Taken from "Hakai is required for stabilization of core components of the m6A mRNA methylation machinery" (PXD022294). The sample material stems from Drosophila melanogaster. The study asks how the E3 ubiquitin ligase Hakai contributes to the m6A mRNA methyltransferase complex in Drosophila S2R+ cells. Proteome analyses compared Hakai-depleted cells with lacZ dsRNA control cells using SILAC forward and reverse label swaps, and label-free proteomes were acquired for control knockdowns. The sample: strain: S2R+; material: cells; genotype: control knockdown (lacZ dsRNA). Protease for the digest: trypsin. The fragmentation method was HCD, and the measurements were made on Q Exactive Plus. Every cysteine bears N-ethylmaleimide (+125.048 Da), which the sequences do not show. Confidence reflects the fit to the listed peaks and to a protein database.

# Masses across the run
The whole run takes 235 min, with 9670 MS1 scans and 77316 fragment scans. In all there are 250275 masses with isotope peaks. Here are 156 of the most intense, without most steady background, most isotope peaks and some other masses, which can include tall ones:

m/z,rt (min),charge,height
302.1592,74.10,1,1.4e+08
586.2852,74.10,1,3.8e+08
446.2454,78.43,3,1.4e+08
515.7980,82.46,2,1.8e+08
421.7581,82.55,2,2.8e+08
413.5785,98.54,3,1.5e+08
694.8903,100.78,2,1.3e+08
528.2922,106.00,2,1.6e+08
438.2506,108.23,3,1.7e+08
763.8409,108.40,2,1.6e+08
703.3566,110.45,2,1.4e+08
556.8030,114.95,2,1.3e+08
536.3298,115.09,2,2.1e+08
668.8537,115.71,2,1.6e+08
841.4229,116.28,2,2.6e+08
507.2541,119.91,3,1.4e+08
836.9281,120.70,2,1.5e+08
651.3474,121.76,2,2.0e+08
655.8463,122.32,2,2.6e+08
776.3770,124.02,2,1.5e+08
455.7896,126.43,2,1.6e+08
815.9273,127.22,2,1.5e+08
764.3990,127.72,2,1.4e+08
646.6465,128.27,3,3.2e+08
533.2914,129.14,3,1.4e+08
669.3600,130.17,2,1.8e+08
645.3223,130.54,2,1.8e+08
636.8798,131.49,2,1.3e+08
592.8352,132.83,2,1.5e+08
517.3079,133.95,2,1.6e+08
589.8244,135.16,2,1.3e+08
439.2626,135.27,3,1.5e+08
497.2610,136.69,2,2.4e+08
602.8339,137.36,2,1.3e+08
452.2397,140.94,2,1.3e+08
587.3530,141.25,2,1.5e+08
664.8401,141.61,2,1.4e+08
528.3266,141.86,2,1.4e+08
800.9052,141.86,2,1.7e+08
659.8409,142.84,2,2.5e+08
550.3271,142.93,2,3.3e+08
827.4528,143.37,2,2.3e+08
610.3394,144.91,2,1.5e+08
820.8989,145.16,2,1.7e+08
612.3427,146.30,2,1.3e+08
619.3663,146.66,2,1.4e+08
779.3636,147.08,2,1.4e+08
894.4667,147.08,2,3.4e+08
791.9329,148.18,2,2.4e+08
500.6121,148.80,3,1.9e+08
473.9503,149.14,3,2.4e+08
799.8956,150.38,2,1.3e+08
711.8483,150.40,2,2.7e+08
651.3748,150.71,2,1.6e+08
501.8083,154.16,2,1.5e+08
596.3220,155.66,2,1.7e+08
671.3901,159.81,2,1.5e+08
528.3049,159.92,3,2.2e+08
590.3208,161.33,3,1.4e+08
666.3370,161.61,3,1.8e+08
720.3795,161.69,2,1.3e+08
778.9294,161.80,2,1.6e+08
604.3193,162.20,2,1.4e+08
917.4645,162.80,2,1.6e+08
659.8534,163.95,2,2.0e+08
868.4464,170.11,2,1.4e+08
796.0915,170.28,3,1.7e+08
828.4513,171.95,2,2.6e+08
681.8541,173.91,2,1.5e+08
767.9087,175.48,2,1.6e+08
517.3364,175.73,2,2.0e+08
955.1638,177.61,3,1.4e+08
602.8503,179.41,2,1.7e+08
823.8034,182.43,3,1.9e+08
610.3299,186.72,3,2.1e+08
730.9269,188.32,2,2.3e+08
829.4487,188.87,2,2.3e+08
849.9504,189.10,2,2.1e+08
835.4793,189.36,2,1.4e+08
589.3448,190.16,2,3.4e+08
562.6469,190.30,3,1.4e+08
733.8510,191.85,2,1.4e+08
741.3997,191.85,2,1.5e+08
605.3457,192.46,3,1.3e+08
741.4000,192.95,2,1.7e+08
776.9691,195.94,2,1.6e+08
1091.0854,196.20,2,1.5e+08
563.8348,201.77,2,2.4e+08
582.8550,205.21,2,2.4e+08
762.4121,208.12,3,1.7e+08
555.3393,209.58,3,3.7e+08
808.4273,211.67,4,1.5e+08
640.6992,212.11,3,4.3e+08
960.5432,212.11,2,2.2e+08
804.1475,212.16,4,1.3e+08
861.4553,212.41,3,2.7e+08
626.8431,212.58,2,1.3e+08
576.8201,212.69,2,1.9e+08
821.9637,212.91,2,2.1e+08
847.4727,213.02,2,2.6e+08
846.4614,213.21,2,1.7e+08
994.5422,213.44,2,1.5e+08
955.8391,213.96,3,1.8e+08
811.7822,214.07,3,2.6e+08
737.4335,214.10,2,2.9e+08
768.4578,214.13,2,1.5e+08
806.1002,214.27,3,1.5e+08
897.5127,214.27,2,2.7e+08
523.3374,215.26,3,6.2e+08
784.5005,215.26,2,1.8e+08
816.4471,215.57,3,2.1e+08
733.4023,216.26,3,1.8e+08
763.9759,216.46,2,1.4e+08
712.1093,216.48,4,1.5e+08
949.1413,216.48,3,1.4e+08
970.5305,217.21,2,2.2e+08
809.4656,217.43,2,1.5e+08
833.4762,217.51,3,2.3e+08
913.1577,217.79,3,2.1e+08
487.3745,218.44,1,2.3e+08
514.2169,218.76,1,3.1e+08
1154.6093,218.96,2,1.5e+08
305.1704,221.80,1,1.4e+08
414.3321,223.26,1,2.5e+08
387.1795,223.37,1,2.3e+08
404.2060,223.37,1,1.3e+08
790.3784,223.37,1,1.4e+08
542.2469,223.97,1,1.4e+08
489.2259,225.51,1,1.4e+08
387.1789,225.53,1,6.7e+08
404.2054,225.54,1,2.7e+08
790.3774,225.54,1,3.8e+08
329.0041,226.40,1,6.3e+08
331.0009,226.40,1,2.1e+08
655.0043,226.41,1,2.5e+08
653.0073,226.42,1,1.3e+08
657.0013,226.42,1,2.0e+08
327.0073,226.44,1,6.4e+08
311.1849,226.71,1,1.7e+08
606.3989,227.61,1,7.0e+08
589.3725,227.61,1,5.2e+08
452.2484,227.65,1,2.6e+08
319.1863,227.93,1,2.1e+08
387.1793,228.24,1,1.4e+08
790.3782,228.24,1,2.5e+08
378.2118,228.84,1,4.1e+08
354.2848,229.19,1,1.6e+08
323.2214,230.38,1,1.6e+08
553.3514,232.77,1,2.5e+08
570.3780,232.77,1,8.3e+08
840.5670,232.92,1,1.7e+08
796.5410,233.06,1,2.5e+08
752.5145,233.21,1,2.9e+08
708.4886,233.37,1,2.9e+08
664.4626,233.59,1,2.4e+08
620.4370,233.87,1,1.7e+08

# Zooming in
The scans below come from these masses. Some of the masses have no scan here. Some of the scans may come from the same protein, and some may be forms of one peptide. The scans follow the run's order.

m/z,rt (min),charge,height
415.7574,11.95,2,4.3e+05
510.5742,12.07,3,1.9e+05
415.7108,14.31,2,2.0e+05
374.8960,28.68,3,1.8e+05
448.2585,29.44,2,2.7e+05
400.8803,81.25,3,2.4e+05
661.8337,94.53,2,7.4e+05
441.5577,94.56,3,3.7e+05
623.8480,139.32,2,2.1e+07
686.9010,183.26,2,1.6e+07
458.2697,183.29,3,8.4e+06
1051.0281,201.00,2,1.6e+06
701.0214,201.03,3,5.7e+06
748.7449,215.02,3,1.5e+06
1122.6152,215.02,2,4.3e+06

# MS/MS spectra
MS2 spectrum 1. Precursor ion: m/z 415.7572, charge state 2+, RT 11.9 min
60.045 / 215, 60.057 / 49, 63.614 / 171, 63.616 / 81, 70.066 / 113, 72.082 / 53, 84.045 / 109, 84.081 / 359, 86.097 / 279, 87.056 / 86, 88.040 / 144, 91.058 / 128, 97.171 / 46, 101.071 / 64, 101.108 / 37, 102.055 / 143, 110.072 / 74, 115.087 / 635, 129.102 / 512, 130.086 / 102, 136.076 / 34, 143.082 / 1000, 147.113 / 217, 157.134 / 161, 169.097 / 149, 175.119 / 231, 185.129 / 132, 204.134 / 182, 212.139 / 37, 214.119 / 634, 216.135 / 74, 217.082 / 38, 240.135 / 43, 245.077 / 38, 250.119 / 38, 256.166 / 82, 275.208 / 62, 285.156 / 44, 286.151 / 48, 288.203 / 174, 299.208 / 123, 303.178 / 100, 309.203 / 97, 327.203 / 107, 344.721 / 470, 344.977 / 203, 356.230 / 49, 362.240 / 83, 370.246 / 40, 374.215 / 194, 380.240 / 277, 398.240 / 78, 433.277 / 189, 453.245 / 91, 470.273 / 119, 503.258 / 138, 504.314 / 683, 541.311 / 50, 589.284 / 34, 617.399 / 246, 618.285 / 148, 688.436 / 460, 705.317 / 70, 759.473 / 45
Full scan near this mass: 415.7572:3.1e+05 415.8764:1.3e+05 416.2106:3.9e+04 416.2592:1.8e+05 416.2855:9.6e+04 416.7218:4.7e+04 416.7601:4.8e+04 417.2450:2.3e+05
What each peak is: y1 at 147.113, y2 at 275.208, y3 at 362.240, y4 at 433.277, y5 at 504.314, y6 at 617.399, y6^2 at 309.203, y7 at 688.436, y7^2 at 344.721, y8 at 759.473, y8^2 at 380.240, b2 at 143.082, b3 at 214.119, b4 at 327.203, b5 at 398.240, y1-H2O at 129.102, y1-NH3 at 130.086, a2 at 115.087, a4 at 299.208, a5 at 370.246, int AL-CO at 157.134, int AL at 185.129, int SK at 216.135, int AAL at 256.166, immonium S at 60.045, immonium K-NH3 at 84.081, immonium L/I at 86.097, immonium K at 101.108
Likeliest peptide: AAALAASKK
Chance of being right: 99%
Close rivals: none
Source protein: Formin-like protein (Frl, Q9VUC6)

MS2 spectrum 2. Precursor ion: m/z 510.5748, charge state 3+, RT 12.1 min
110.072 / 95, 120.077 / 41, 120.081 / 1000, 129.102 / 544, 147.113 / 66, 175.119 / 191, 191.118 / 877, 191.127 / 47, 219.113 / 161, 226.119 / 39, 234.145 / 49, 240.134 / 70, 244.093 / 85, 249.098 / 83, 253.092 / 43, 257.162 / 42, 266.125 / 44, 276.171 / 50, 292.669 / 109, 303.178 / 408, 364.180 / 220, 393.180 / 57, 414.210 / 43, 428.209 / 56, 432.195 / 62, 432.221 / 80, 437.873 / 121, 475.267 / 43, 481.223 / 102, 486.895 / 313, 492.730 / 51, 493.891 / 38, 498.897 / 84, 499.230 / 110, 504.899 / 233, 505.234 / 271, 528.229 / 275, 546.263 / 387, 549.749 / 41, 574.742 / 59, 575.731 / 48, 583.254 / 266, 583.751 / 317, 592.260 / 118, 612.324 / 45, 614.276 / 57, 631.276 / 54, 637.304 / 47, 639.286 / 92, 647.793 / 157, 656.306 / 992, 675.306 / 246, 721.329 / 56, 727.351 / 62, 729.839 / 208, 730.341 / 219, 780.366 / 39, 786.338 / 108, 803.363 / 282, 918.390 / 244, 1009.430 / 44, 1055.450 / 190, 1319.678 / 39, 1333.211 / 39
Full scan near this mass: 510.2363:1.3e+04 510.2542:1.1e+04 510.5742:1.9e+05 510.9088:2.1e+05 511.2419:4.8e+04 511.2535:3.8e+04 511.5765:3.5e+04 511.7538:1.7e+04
What each peak is: y1 at 175.119, y2 at 303.178, y3 at 432.221, y4 at 546.263, y5 at 675.306, y6 at 803.363, y7 at 918.390, y8 at 1055.450, y8^2 at 528.229, y9^2 at 592.260, y10^2 at 656.306, y10^3 at 437.873, y11^2 at 729.839, y11^3 at 486.895, b2 at 219.113, b4 at 475.267, b5 at 612.324, b6 at 727.351, b6^2 at 364.180, b7^2 at 428.209, b8^2 at 492.730, b9^2 at 549.749, b10^2 at 614.276, y3-H2O at 414.210, y6-NH3 at 786.338, y6-H2O^2 at 393.180, y9-H2O^2 at 583.254, y10-NH3^2 at 647.793, y11-NH3^2 at 721.329, a2 at 191.118, precursor-NH3^3 at 504.899, int DQ at 244.093, int HD at 253.092, int KQ at 257.162, int QH at 266.125, int FK at 276.171, immonium H at 110.072, immonium F at 120.081, precursor-NH3^3 M+1 at 505.234, y9-H2O^2 M+1 at 583.751, y11^2 M+1 at 730.341
Likeliest peptide: AFKQHDQENEQR
Chance of being right: 99%
Close rivals: none
Source protein: Formin-like protein (Frl, Q9VUC6)

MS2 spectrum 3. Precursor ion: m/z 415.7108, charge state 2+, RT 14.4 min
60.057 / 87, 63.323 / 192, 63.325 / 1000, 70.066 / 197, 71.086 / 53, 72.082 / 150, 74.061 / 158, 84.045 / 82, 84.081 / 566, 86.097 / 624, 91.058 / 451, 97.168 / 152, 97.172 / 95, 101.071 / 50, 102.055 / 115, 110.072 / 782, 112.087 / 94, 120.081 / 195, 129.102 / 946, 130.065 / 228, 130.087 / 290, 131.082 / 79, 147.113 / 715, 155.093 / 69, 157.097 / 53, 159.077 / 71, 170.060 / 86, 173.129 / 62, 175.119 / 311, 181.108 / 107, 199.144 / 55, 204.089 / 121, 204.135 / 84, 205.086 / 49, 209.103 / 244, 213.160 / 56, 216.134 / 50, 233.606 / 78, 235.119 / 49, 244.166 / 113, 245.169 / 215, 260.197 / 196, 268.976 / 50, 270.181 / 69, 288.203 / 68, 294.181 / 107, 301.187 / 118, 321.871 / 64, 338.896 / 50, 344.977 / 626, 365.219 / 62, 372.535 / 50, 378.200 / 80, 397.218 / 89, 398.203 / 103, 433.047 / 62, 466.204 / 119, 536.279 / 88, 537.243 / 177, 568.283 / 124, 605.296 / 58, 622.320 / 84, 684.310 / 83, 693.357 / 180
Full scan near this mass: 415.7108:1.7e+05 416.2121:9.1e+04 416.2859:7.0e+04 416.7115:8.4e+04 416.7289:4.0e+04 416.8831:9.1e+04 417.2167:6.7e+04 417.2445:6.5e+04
What each peak is: y1 at 147.113, y2 at 294.181, y3 at 365.219, y5 at 622.320, y6 at 693.357, b2 at 209.103, b4 at 466.204, b4^2 at 233.606, b5 at 537.243, b6 at 684.310, y1-H2O at 129.102, y1-NH3 at 130.087, y5-NH3 at 605.296, a2 at 181.108, immonium E-H2O at 84.045, immonium K-NH3 at 84.081, immonium Q at 101.071, immonium E at 102.055, immonium H at 110.072, immonium F at 120.081
Likeliest peptide: HAQEAFK
Chance of being right: 99%
Close rivals: none
Source protein: Formin-like protein (Frl, Q9VUC6)

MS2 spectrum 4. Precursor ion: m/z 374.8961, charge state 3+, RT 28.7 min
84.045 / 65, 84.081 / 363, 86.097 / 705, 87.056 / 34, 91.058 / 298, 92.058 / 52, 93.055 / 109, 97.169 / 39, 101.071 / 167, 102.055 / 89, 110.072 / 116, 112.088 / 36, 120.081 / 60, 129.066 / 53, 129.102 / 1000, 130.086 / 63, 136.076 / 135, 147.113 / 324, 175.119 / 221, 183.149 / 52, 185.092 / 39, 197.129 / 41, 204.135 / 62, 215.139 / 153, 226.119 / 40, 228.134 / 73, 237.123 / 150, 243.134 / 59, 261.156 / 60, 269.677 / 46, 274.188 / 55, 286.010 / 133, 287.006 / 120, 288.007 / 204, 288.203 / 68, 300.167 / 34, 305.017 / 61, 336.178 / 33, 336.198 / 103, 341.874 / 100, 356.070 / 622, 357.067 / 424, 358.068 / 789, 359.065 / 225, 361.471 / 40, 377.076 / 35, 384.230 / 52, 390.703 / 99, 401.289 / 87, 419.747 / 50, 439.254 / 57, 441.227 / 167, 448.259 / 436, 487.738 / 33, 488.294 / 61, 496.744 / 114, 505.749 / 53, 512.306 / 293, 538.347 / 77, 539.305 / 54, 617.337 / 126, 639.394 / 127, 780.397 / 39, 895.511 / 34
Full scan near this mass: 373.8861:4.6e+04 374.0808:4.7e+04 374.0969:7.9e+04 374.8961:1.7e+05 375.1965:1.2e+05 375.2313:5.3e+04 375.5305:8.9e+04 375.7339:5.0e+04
What each peak is: y1 at 175.119, y2 at 288.203, y3 at 401.289, y4 at 538.347, y4^2 at 269.677, y5 at 639.394, y6^2 at 384.230, y7^2 at 419.747, y8 at 895.511, y8^2 at 448.259, y9^2 at 512.306, y9^3 at 341.874, y8-H2O^2 at 439.254, immonium Q-NH3 at 84.045, immonium K-NH3 at 84.081, immonium L/I at 86.097, immonium Q at 101.071, immonium H at 110.072, immonium R-NH3 at 112.088
Likeliest peptide: VKGAQTHILR
Chance of being right: 99%
Close rivals: none
Source protein: Formin-like protein (Frl, Q9VUC6)

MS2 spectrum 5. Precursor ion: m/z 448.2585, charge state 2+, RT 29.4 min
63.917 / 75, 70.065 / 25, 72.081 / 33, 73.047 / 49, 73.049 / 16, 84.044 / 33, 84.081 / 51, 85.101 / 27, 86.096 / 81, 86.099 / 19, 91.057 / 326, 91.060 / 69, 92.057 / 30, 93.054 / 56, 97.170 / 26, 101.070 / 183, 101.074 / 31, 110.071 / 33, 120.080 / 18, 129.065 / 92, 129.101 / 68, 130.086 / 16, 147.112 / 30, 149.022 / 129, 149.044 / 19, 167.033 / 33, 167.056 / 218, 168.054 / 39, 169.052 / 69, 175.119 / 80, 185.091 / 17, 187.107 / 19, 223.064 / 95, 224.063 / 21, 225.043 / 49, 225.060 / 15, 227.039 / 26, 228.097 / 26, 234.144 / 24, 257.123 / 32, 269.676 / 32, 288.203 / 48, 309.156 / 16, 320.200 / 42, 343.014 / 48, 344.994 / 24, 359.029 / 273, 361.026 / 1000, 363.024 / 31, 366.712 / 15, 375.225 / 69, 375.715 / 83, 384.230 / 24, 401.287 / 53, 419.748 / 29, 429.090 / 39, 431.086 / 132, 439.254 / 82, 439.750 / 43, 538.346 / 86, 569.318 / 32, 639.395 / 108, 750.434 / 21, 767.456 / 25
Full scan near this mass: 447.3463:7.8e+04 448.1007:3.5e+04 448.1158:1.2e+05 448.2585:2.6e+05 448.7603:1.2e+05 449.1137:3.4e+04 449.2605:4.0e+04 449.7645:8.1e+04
Compared with scan 4, the neutral mass is about 227.16 Da lighter. Recurring here: that scan's y1, y2, y3, y4, y4^2, y5, y6^2 and y7^2.
What each peak is: y1 at 175.119, y2 at 288.203, y3 at 401.287, y4 at 538.346, y4^2 at 269.676, y5 at 639.395, y5^2 at 320.200, y6 at 767.456, y6^2 at 384.230, y7^2 at 419.748, b2 at 129.065, b3 at 257.123, y6-H2O^2 at 375.225, y6-NH3^2 at 375.715, a2 at 101.070, precursor-H2O^2 at 439.254, precursor-NH3^2 at 439.750, immonium Q-NH3 at 84.044, immonium L/I at 86.096, immonium H at 110.071
Likeliest peptide: GAQTHILR
Chance of being right: 99%
Close rivals: none
Source protein: Formin-like protein (Frl, Q9VUC6)

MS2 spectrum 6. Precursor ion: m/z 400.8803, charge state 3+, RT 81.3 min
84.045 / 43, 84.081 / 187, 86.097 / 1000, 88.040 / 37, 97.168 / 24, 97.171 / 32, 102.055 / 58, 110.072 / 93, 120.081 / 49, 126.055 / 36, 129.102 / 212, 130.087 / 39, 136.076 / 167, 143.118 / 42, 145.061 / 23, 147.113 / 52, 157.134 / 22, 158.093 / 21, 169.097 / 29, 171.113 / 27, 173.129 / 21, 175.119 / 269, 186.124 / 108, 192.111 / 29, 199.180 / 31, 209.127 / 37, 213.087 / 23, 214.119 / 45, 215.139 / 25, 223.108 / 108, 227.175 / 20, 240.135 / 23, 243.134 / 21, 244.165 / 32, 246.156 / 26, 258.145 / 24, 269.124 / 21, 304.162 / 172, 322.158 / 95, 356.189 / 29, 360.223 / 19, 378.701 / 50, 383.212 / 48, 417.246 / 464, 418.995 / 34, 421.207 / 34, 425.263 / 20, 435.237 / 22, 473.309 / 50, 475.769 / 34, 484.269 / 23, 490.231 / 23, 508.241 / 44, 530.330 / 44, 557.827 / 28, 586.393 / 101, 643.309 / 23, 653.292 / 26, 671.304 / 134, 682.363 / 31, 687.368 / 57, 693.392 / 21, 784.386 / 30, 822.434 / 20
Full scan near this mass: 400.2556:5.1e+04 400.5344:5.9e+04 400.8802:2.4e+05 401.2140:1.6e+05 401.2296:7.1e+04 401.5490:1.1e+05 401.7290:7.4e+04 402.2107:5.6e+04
What each peak is: y1 at 175.119, y2 at 304.162, y3 at 417.246, y3^2 at 209.127, y4 at 530.330, y5 at 693.392, y6 at 822.434, y7^2 at 475.769, b4 at 508.241, b5 at 671.304, b6 at 784.386, y1-NH3 at 158.093, b4-H2O at 490.231, b5-H2O at 653.292, a2 at 223.108, a5 at 643.309, int II-CO at 199.180, int IE-CO at 215.139, int II at 227.175, int KE-H2O at 240.135, int IE at 243.134, int KE at 258.145, int YKE at 421.207, immonium E-H2O at 84.045, immonium K-NH3 at 84.081, immonium L/I at 86.097, immonium E at 102.055, immonium Y at 136.076
Likeliest peptide: SYKEYIIER
Chance of being right: 99%
Close rivals: none
Source protein: Formin-like protein (Frl, Q9VUC6)

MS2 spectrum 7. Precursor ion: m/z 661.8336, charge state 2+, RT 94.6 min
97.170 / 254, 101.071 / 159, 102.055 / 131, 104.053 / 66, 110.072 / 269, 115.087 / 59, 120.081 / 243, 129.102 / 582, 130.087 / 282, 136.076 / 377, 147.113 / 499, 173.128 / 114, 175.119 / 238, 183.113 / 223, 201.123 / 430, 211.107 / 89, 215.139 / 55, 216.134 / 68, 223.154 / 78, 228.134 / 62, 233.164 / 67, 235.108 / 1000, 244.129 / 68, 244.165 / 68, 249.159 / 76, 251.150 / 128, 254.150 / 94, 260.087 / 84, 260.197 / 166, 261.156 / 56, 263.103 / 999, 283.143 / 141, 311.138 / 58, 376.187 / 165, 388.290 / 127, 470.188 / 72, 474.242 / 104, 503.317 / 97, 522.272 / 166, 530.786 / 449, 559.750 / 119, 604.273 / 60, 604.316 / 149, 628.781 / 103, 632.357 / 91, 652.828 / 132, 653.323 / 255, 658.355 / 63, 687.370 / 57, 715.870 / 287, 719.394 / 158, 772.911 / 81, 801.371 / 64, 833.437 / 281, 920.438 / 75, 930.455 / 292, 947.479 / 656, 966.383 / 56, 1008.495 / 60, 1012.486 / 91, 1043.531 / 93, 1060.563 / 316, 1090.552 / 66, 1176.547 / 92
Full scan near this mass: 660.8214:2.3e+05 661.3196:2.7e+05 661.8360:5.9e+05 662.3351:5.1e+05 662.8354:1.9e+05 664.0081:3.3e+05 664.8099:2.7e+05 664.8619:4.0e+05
What each peak is: y1 at 147.113, y2 at 260.197, y3 at 388.290, y4 at 503.317, y5 at 632.357, y6 at 719.394, y7 at 833.437, y8 at 947.479, y8^2 at 474.242, y9 at 1060.563, y9^2 at 530.786, y10^2 at 604.316, b2 at 263.103, b3 at 376.187, b5 at 604.273, b10 at 1176.547, y1-H2O at 129.102, y1-NH3 at 130.087, y8-NH3 at 930.455, y9-NH3 at 1043.531, y9-NH3^2 at 522.272, a2 at 235.108, precursor-H2O^2 at 652.828, precursor-NH3^2 at 653.323, int DK-CO at 216.134, int LN at 228.134, int DK at 244.129, immonium E at 102.055, immonium F at 120.081
Likeliest peptide: DFLNNSEDKLK
Chance of being right: 99%
Close rivals: none
Source protein: Formin-like protein (Frl, Q9VUC6)

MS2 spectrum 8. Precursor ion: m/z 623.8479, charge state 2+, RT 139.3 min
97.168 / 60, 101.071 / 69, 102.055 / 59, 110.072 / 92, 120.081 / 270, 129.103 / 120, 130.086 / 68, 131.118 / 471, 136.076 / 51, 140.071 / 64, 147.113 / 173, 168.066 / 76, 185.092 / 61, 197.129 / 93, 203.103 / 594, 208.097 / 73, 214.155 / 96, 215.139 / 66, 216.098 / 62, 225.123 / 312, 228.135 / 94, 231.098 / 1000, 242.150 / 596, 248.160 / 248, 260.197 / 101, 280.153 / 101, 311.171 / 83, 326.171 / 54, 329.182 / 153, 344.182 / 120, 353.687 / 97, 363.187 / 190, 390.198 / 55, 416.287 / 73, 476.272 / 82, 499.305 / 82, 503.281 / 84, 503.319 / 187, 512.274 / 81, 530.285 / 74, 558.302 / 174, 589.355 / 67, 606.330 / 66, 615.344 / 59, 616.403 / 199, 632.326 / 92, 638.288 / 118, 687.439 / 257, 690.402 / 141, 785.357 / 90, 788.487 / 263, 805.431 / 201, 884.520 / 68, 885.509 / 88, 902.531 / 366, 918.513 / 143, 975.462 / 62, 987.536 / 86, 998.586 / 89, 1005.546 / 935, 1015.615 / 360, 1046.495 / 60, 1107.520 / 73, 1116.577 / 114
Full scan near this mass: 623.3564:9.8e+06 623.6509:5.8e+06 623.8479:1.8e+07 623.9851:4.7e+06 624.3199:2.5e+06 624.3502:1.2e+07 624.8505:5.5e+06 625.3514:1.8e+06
What each peak is: y1 at 147.113, y2 at 248.160, y3 at 363.187, y4 at 476.272, y5 at 589.355, y6 at 690.402, y7 at 805.431, y8 at 918.513, y9 at 1005.546, y9^2 at 503.281, b2 at 242.150, b3 at 329.182, y1-H2O at 129.103, y1-NH3 at 130.086, y9-H2O at 987.536, y10-NH3 at 1116.577, y10-H2O^2 at 558.302, b2-NH3 at 225.123, b3-H2O at 311.171, a2 at 214.155, immonium Q at 101.071
Likeliest peptide: LQSLDTLIDTK
Chance of being right: 99%
Close rivals: none
Source protein: Formin-like protein (Frl, Q9VUC6)
Probable co-eluting peptide: QLTPHFVADDIELNEK (3+, m/z 623.65): y3 at 390.198, y5 at 632.326, y8 at 975.462, y9 at 1046.495

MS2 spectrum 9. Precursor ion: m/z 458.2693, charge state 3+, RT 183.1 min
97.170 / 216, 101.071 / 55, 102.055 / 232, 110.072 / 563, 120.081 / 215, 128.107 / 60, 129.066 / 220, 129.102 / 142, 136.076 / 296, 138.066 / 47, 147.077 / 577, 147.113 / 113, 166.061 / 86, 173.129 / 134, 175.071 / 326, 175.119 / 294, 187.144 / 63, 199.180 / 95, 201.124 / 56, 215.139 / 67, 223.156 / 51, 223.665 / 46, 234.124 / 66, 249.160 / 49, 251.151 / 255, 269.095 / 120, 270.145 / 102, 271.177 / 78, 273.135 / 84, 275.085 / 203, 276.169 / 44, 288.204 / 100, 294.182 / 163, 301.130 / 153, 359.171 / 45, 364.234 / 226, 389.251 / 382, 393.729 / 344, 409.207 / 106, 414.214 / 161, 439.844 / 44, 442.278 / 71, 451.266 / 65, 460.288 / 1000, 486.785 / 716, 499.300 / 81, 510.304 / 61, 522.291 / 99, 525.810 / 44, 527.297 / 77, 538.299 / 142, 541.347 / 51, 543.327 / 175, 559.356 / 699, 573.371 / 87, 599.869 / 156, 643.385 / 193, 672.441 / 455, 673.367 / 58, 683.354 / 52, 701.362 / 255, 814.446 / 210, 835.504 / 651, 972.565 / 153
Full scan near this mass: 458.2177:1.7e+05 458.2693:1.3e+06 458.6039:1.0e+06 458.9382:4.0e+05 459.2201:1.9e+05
What each peak is: y1 at 175.119, y2 at 288.204, y3 at 389.251, y4 at 460.288, y5 at 559.356, y6 at 672.441, y7 at 835.504, y8 at 972.565, y8^2 at 486.785, y9^2 at 543.327, y10^2 at 599.869, y11^2 at 643.385, b2 at 175.071, b5 at 538.299, b6 at 701.362, b7 at 814.446, y2-NH3 at 271.177, y4-H2O at 442.278, y5-H2O at 541.347, b3-H2O at 270.145, b6-H2O at 683.354, a2 at 147.077, a5 at 510.304, a6 at 673.367, int SL-CO at 173.129, int TI-CO at 187.144, int SL at 201.124, int TI at 215.139, int LH-CO at 223.156, int LH at 251.151, int HY-CO at 273.135, int HY at 301.130, int LLH at 364.234, int LHY at 414.214, int SLLH at 451.266, int LLHY at 527.297, immonium H at 110.072, immonium Y at 136.076
Likeliest peptide: SSLLHYIVATIR
Chance of being right: 99%
Close rivals: none
Source protein: Formin-like protein (Frl, Q9VUC6)

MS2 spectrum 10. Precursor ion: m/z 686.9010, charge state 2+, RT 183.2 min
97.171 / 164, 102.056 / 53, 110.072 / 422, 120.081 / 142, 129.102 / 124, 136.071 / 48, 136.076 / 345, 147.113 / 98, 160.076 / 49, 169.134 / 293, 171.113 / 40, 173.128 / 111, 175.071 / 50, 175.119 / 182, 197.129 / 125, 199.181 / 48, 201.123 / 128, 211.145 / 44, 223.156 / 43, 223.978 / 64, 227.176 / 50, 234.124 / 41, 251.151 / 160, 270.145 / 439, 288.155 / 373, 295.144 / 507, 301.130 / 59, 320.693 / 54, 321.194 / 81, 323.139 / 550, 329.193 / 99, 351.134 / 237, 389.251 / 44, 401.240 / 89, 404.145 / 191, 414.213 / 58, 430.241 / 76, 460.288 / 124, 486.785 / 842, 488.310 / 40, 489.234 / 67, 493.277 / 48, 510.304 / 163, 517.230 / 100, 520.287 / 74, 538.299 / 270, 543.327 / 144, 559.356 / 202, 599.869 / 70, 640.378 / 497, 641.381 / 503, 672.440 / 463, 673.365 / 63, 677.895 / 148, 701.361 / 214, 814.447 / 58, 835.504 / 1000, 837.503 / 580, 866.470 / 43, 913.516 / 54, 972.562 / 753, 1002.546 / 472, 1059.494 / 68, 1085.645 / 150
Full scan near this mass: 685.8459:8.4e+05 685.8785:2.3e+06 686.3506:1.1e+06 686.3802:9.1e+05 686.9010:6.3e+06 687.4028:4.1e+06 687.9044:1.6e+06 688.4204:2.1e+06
The same neutral mass as scan 9, at another charge and at about the same time. Shared peaks include scan 9's y4, y5, y6, y7, y8, y8^2, y9^2 and y10^2.
What each peak is: y1 at 175.119, y3 at 389.251, y4 at 460.288, y5 at 559.356, y6 at 672.440, y7 at 835.504, y8 at 972.562, y8^2 at 486.785, y9 at 1085.645, y9^2 at 543.327, y10^2 at 599.869, b2 at 175.071, b3 at 288.155, b4 at 401.240, b5 at 538.299, b6 at 701.361, b7 at 814.447, b8 at 913.516, b3-H2O at 270.145, b5-H2O at 520.287, a5 at 510.304, a6 at 673.365, precursor-H2O^2 at 677.895, int VA at 171.113, int SL-CO at 173.128, int LL-CO at 199.181, int SL at 201.123, int LH-CO at 223.156, int LL at 227.176, int LH at 251.151, int HY at 301.130, int LHY at 414.213, immonium H at 110.072, immonium Y at 136.076
Likeliest peptide: SSLLHYIVATIR
Chance of being right: 99%
Close rivals: none
Source protein: Formin-like protein (Frl, Q9VUC6)

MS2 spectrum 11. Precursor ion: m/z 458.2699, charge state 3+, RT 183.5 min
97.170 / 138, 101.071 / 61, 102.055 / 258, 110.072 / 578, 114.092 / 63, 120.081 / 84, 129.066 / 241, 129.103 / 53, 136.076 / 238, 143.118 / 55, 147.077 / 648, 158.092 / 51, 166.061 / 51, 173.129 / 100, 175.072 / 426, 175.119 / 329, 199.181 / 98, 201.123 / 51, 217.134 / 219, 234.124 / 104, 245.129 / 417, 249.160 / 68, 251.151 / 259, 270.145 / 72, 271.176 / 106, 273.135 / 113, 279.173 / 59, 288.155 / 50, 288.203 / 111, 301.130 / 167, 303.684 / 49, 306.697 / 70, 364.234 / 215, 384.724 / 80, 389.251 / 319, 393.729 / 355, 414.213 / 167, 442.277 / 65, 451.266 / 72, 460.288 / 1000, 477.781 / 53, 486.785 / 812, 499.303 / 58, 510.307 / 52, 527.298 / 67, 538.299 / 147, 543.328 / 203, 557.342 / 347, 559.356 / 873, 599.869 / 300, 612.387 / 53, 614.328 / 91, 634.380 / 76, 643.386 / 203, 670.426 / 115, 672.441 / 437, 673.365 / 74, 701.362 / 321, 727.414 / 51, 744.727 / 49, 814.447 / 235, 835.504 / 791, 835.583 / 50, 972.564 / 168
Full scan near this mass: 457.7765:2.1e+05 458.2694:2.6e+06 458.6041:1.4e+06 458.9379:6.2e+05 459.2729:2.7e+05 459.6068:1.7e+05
The same neutral mass as scan 10, at another charge and at about the same time. The peaks in common include that scan's y4, y5, y6, y7, y8, y8^2, y9^2 and y10^2.
What each peak is: y1 at 175.119, y2 at 288.203, y3 at 389.251, y4 at 460.288, y5 at 559.356, y6 at 672.441, y7 at 835.504, y8 at 972.564, y8^2 at 486.785, y9^2 at 543.328, y10^2 at 599.869, y11^2 at 643.386, b2 at 175.072, b3 at 288.155, b5 at 538.299, b6 at 701.362, b7 at 814.447, y1-NH3 at 158.092, y2-NH3 at 271.176, y4-H2O at 442.277, y8-H2O^2 at 477.781, y11-H2O^2 at 634.380, b3-H2O at 270.145, a2 at 147.077, a5 at 510.307, a6 at 673.365, int SL-CO at 173.129, int SL at 201.123, int LH at 251.151, int HY-CO at 273.135, int HY at 301.130, int LLH at 364.234, int LHY at 414.213, int SLLH at 451.266, int LLHY at 527.298, immonium H at 110.072, immonium Y at 136.076
Likeliest peptide: SSLLHYIVATIR
Chance of being right: 99%
Close rivals: none
Source protein: Formin-like protein (Frl, Q9VUC6)

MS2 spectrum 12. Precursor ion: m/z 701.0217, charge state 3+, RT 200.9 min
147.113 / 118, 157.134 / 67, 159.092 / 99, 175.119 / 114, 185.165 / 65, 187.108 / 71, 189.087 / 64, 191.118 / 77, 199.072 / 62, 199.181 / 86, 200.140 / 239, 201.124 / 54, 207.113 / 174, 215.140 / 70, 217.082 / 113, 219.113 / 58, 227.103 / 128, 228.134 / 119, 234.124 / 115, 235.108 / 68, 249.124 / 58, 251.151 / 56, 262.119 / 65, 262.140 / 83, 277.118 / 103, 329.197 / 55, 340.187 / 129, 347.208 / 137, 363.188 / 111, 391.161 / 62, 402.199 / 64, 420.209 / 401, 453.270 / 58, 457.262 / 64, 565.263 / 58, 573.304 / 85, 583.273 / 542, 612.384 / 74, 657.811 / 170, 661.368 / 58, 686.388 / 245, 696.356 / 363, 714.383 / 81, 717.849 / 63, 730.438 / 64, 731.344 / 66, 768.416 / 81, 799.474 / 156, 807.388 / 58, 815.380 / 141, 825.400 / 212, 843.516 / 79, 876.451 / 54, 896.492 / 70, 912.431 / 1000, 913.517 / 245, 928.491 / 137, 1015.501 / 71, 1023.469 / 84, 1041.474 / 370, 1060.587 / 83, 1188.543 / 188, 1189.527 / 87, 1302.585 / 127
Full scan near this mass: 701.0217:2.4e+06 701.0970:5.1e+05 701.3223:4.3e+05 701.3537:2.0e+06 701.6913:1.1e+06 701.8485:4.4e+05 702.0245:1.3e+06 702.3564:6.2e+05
What each peak is: y1 at 147.113, y2 at 262.140, y3 at 363.188, y4 at 420.209, y5 at 583.273, y6 at 696.356, y7 at 825.400, y8 at 912.431, y9 at 1041.474, y10 at 1188.543, y11 at 1302.585, y17^2 at 1015.501, b2 at 200.140, b3 at 347.208, b5 at 573.304, b6 at 686.388, b7 at 799.474, b8 at 913.517, b8^2 at 457.262, b9 at 1060.587, y4-H2O at 402.199, y5-H2O at 565.263, y7-H2O at 807.388, y9-H2O at 1023.469, b3-H2O at 329.197, b8-NH3 at 896.492, int ES-CO at 189.087, int ES-H2O at 199.072, int ES at 217.082, int PE at 227.103, int LN at 228.134, int NF-CO at 234.124, int FE-CO at 249.124, int NF at 262.119, int FE at 277.118, int PEL at 340.187, int NFE at 391.161, int PELL at 453.270, int PELLNF at 714.383
Likeliest peptide: AKFPELLNFESELYGTDK
Chance of being right: 99%
Close rivals: none
Source protein: Formin-like protein (Frl, Q9VUC6)

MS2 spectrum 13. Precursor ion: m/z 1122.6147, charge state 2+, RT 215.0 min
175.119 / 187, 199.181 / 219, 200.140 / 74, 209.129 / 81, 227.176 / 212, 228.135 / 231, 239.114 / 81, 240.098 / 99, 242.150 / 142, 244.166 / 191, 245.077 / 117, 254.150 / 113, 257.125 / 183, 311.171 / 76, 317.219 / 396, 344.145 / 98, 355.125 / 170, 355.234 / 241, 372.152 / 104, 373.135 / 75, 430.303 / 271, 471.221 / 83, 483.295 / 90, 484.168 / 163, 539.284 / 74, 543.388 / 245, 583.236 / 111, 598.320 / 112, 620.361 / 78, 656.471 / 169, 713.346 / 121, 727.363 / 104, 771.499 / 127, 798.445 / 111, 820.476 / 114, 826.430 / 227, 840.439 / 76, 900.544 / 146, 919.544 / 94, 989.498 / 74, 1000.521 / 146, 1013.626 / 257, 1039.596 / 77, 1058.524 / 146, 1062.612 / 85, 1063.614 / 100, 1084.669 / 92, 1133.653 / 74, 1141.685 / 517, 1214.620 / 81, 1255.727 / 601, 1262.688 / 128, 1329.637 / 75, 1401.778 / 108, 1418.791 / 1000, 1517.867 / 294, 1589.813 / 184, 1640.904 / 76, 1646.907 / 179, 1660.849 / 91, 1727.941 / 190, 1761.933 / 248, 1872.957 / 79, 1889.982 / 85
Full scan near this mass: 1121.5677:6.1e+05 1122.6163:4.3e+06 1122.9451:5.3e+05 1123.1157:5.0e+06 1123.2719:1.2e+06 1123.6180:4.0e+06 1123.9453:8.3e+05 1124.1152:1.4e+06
What each peak is: y3 at 317.219, y4 at 430.303, y5 at 543.388, y6 at 656.471, y7 at 771.499, y8 at 900.544, y9 at 1013.626, y10 at 1084.669, y11 at 1141.685, y12 at 1255.727, y13 at 1418.791, y14 at 1517.867, y15 at 1646.907, y16 at 1761.933, y17 at 1889.982, b2 at 227.176, b3 at 355.234, b4 at 483.295, b5 at 598.320, b6 at 727.363, b7 at 826.430, b8 at 989.498, y17-NH3 at 1872.957, y18-H2O^2 at 1000.521, a2 at 199.181, int LQ at 242.150, int DE at 245.077, int QQ at 257.125, int DEV at 344.145, int QDE-H2O at 355.125, int QQD at 372.152, int QDE at 373.135
Likeliest peptide: LLQQDEVYNGALEDILLGLK
Chance of being right: 99%
Close rivals: none
Source protein: Formin-like protein (Frl, Q9VUC6)

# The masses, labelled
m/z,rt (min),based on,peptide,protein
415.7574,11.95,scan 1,AAALAASKK,Frl
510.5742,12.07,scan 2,AFKQHDQENEQR,Frl
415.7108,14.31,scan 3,HAQEAFK,Frl
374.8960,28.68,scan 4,VKGAQTHILR,Frl
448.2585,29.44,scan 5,GAQTHILR,Frl
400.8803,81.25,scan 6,SYKEYIIER,Frl
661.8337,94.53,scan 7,DFLNNSEDKLK,Frl
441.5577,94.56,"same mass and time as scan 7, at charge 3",DFLNNSEDKLK,Frl
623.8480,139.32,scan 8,LQSLDTLIDTK,Frl
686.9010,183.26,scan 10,SSLLHYIVATIR,Frl
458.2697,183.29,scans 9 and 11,SSLLHYIVATIR,Frl
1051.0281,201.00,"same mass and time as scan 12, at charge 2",AKFPELLNFESELYGTDK,Frl
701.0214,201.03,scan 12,AKFPELLNFESELYGTDK,Frl
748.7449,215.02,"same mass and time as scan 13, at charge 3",LLQQDEVYNGALEDILLGLK,Frl
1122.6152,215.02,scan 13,LLQQDEVYNGALEDILLGLK,Frl

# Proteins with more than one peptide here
- Scans 1, 2, 3, 4, 5, 6, 7, 8, 9, 10, 11, 12 and 13: 11 peptides of Formin-like protein (Frl, Q9VUC6). These scans cover residues 826-834, 923-933, 939-968, 999-1019, 1027-1033, 1061-1072, 1078-1086 and 1132-1151 of its 1183 residues.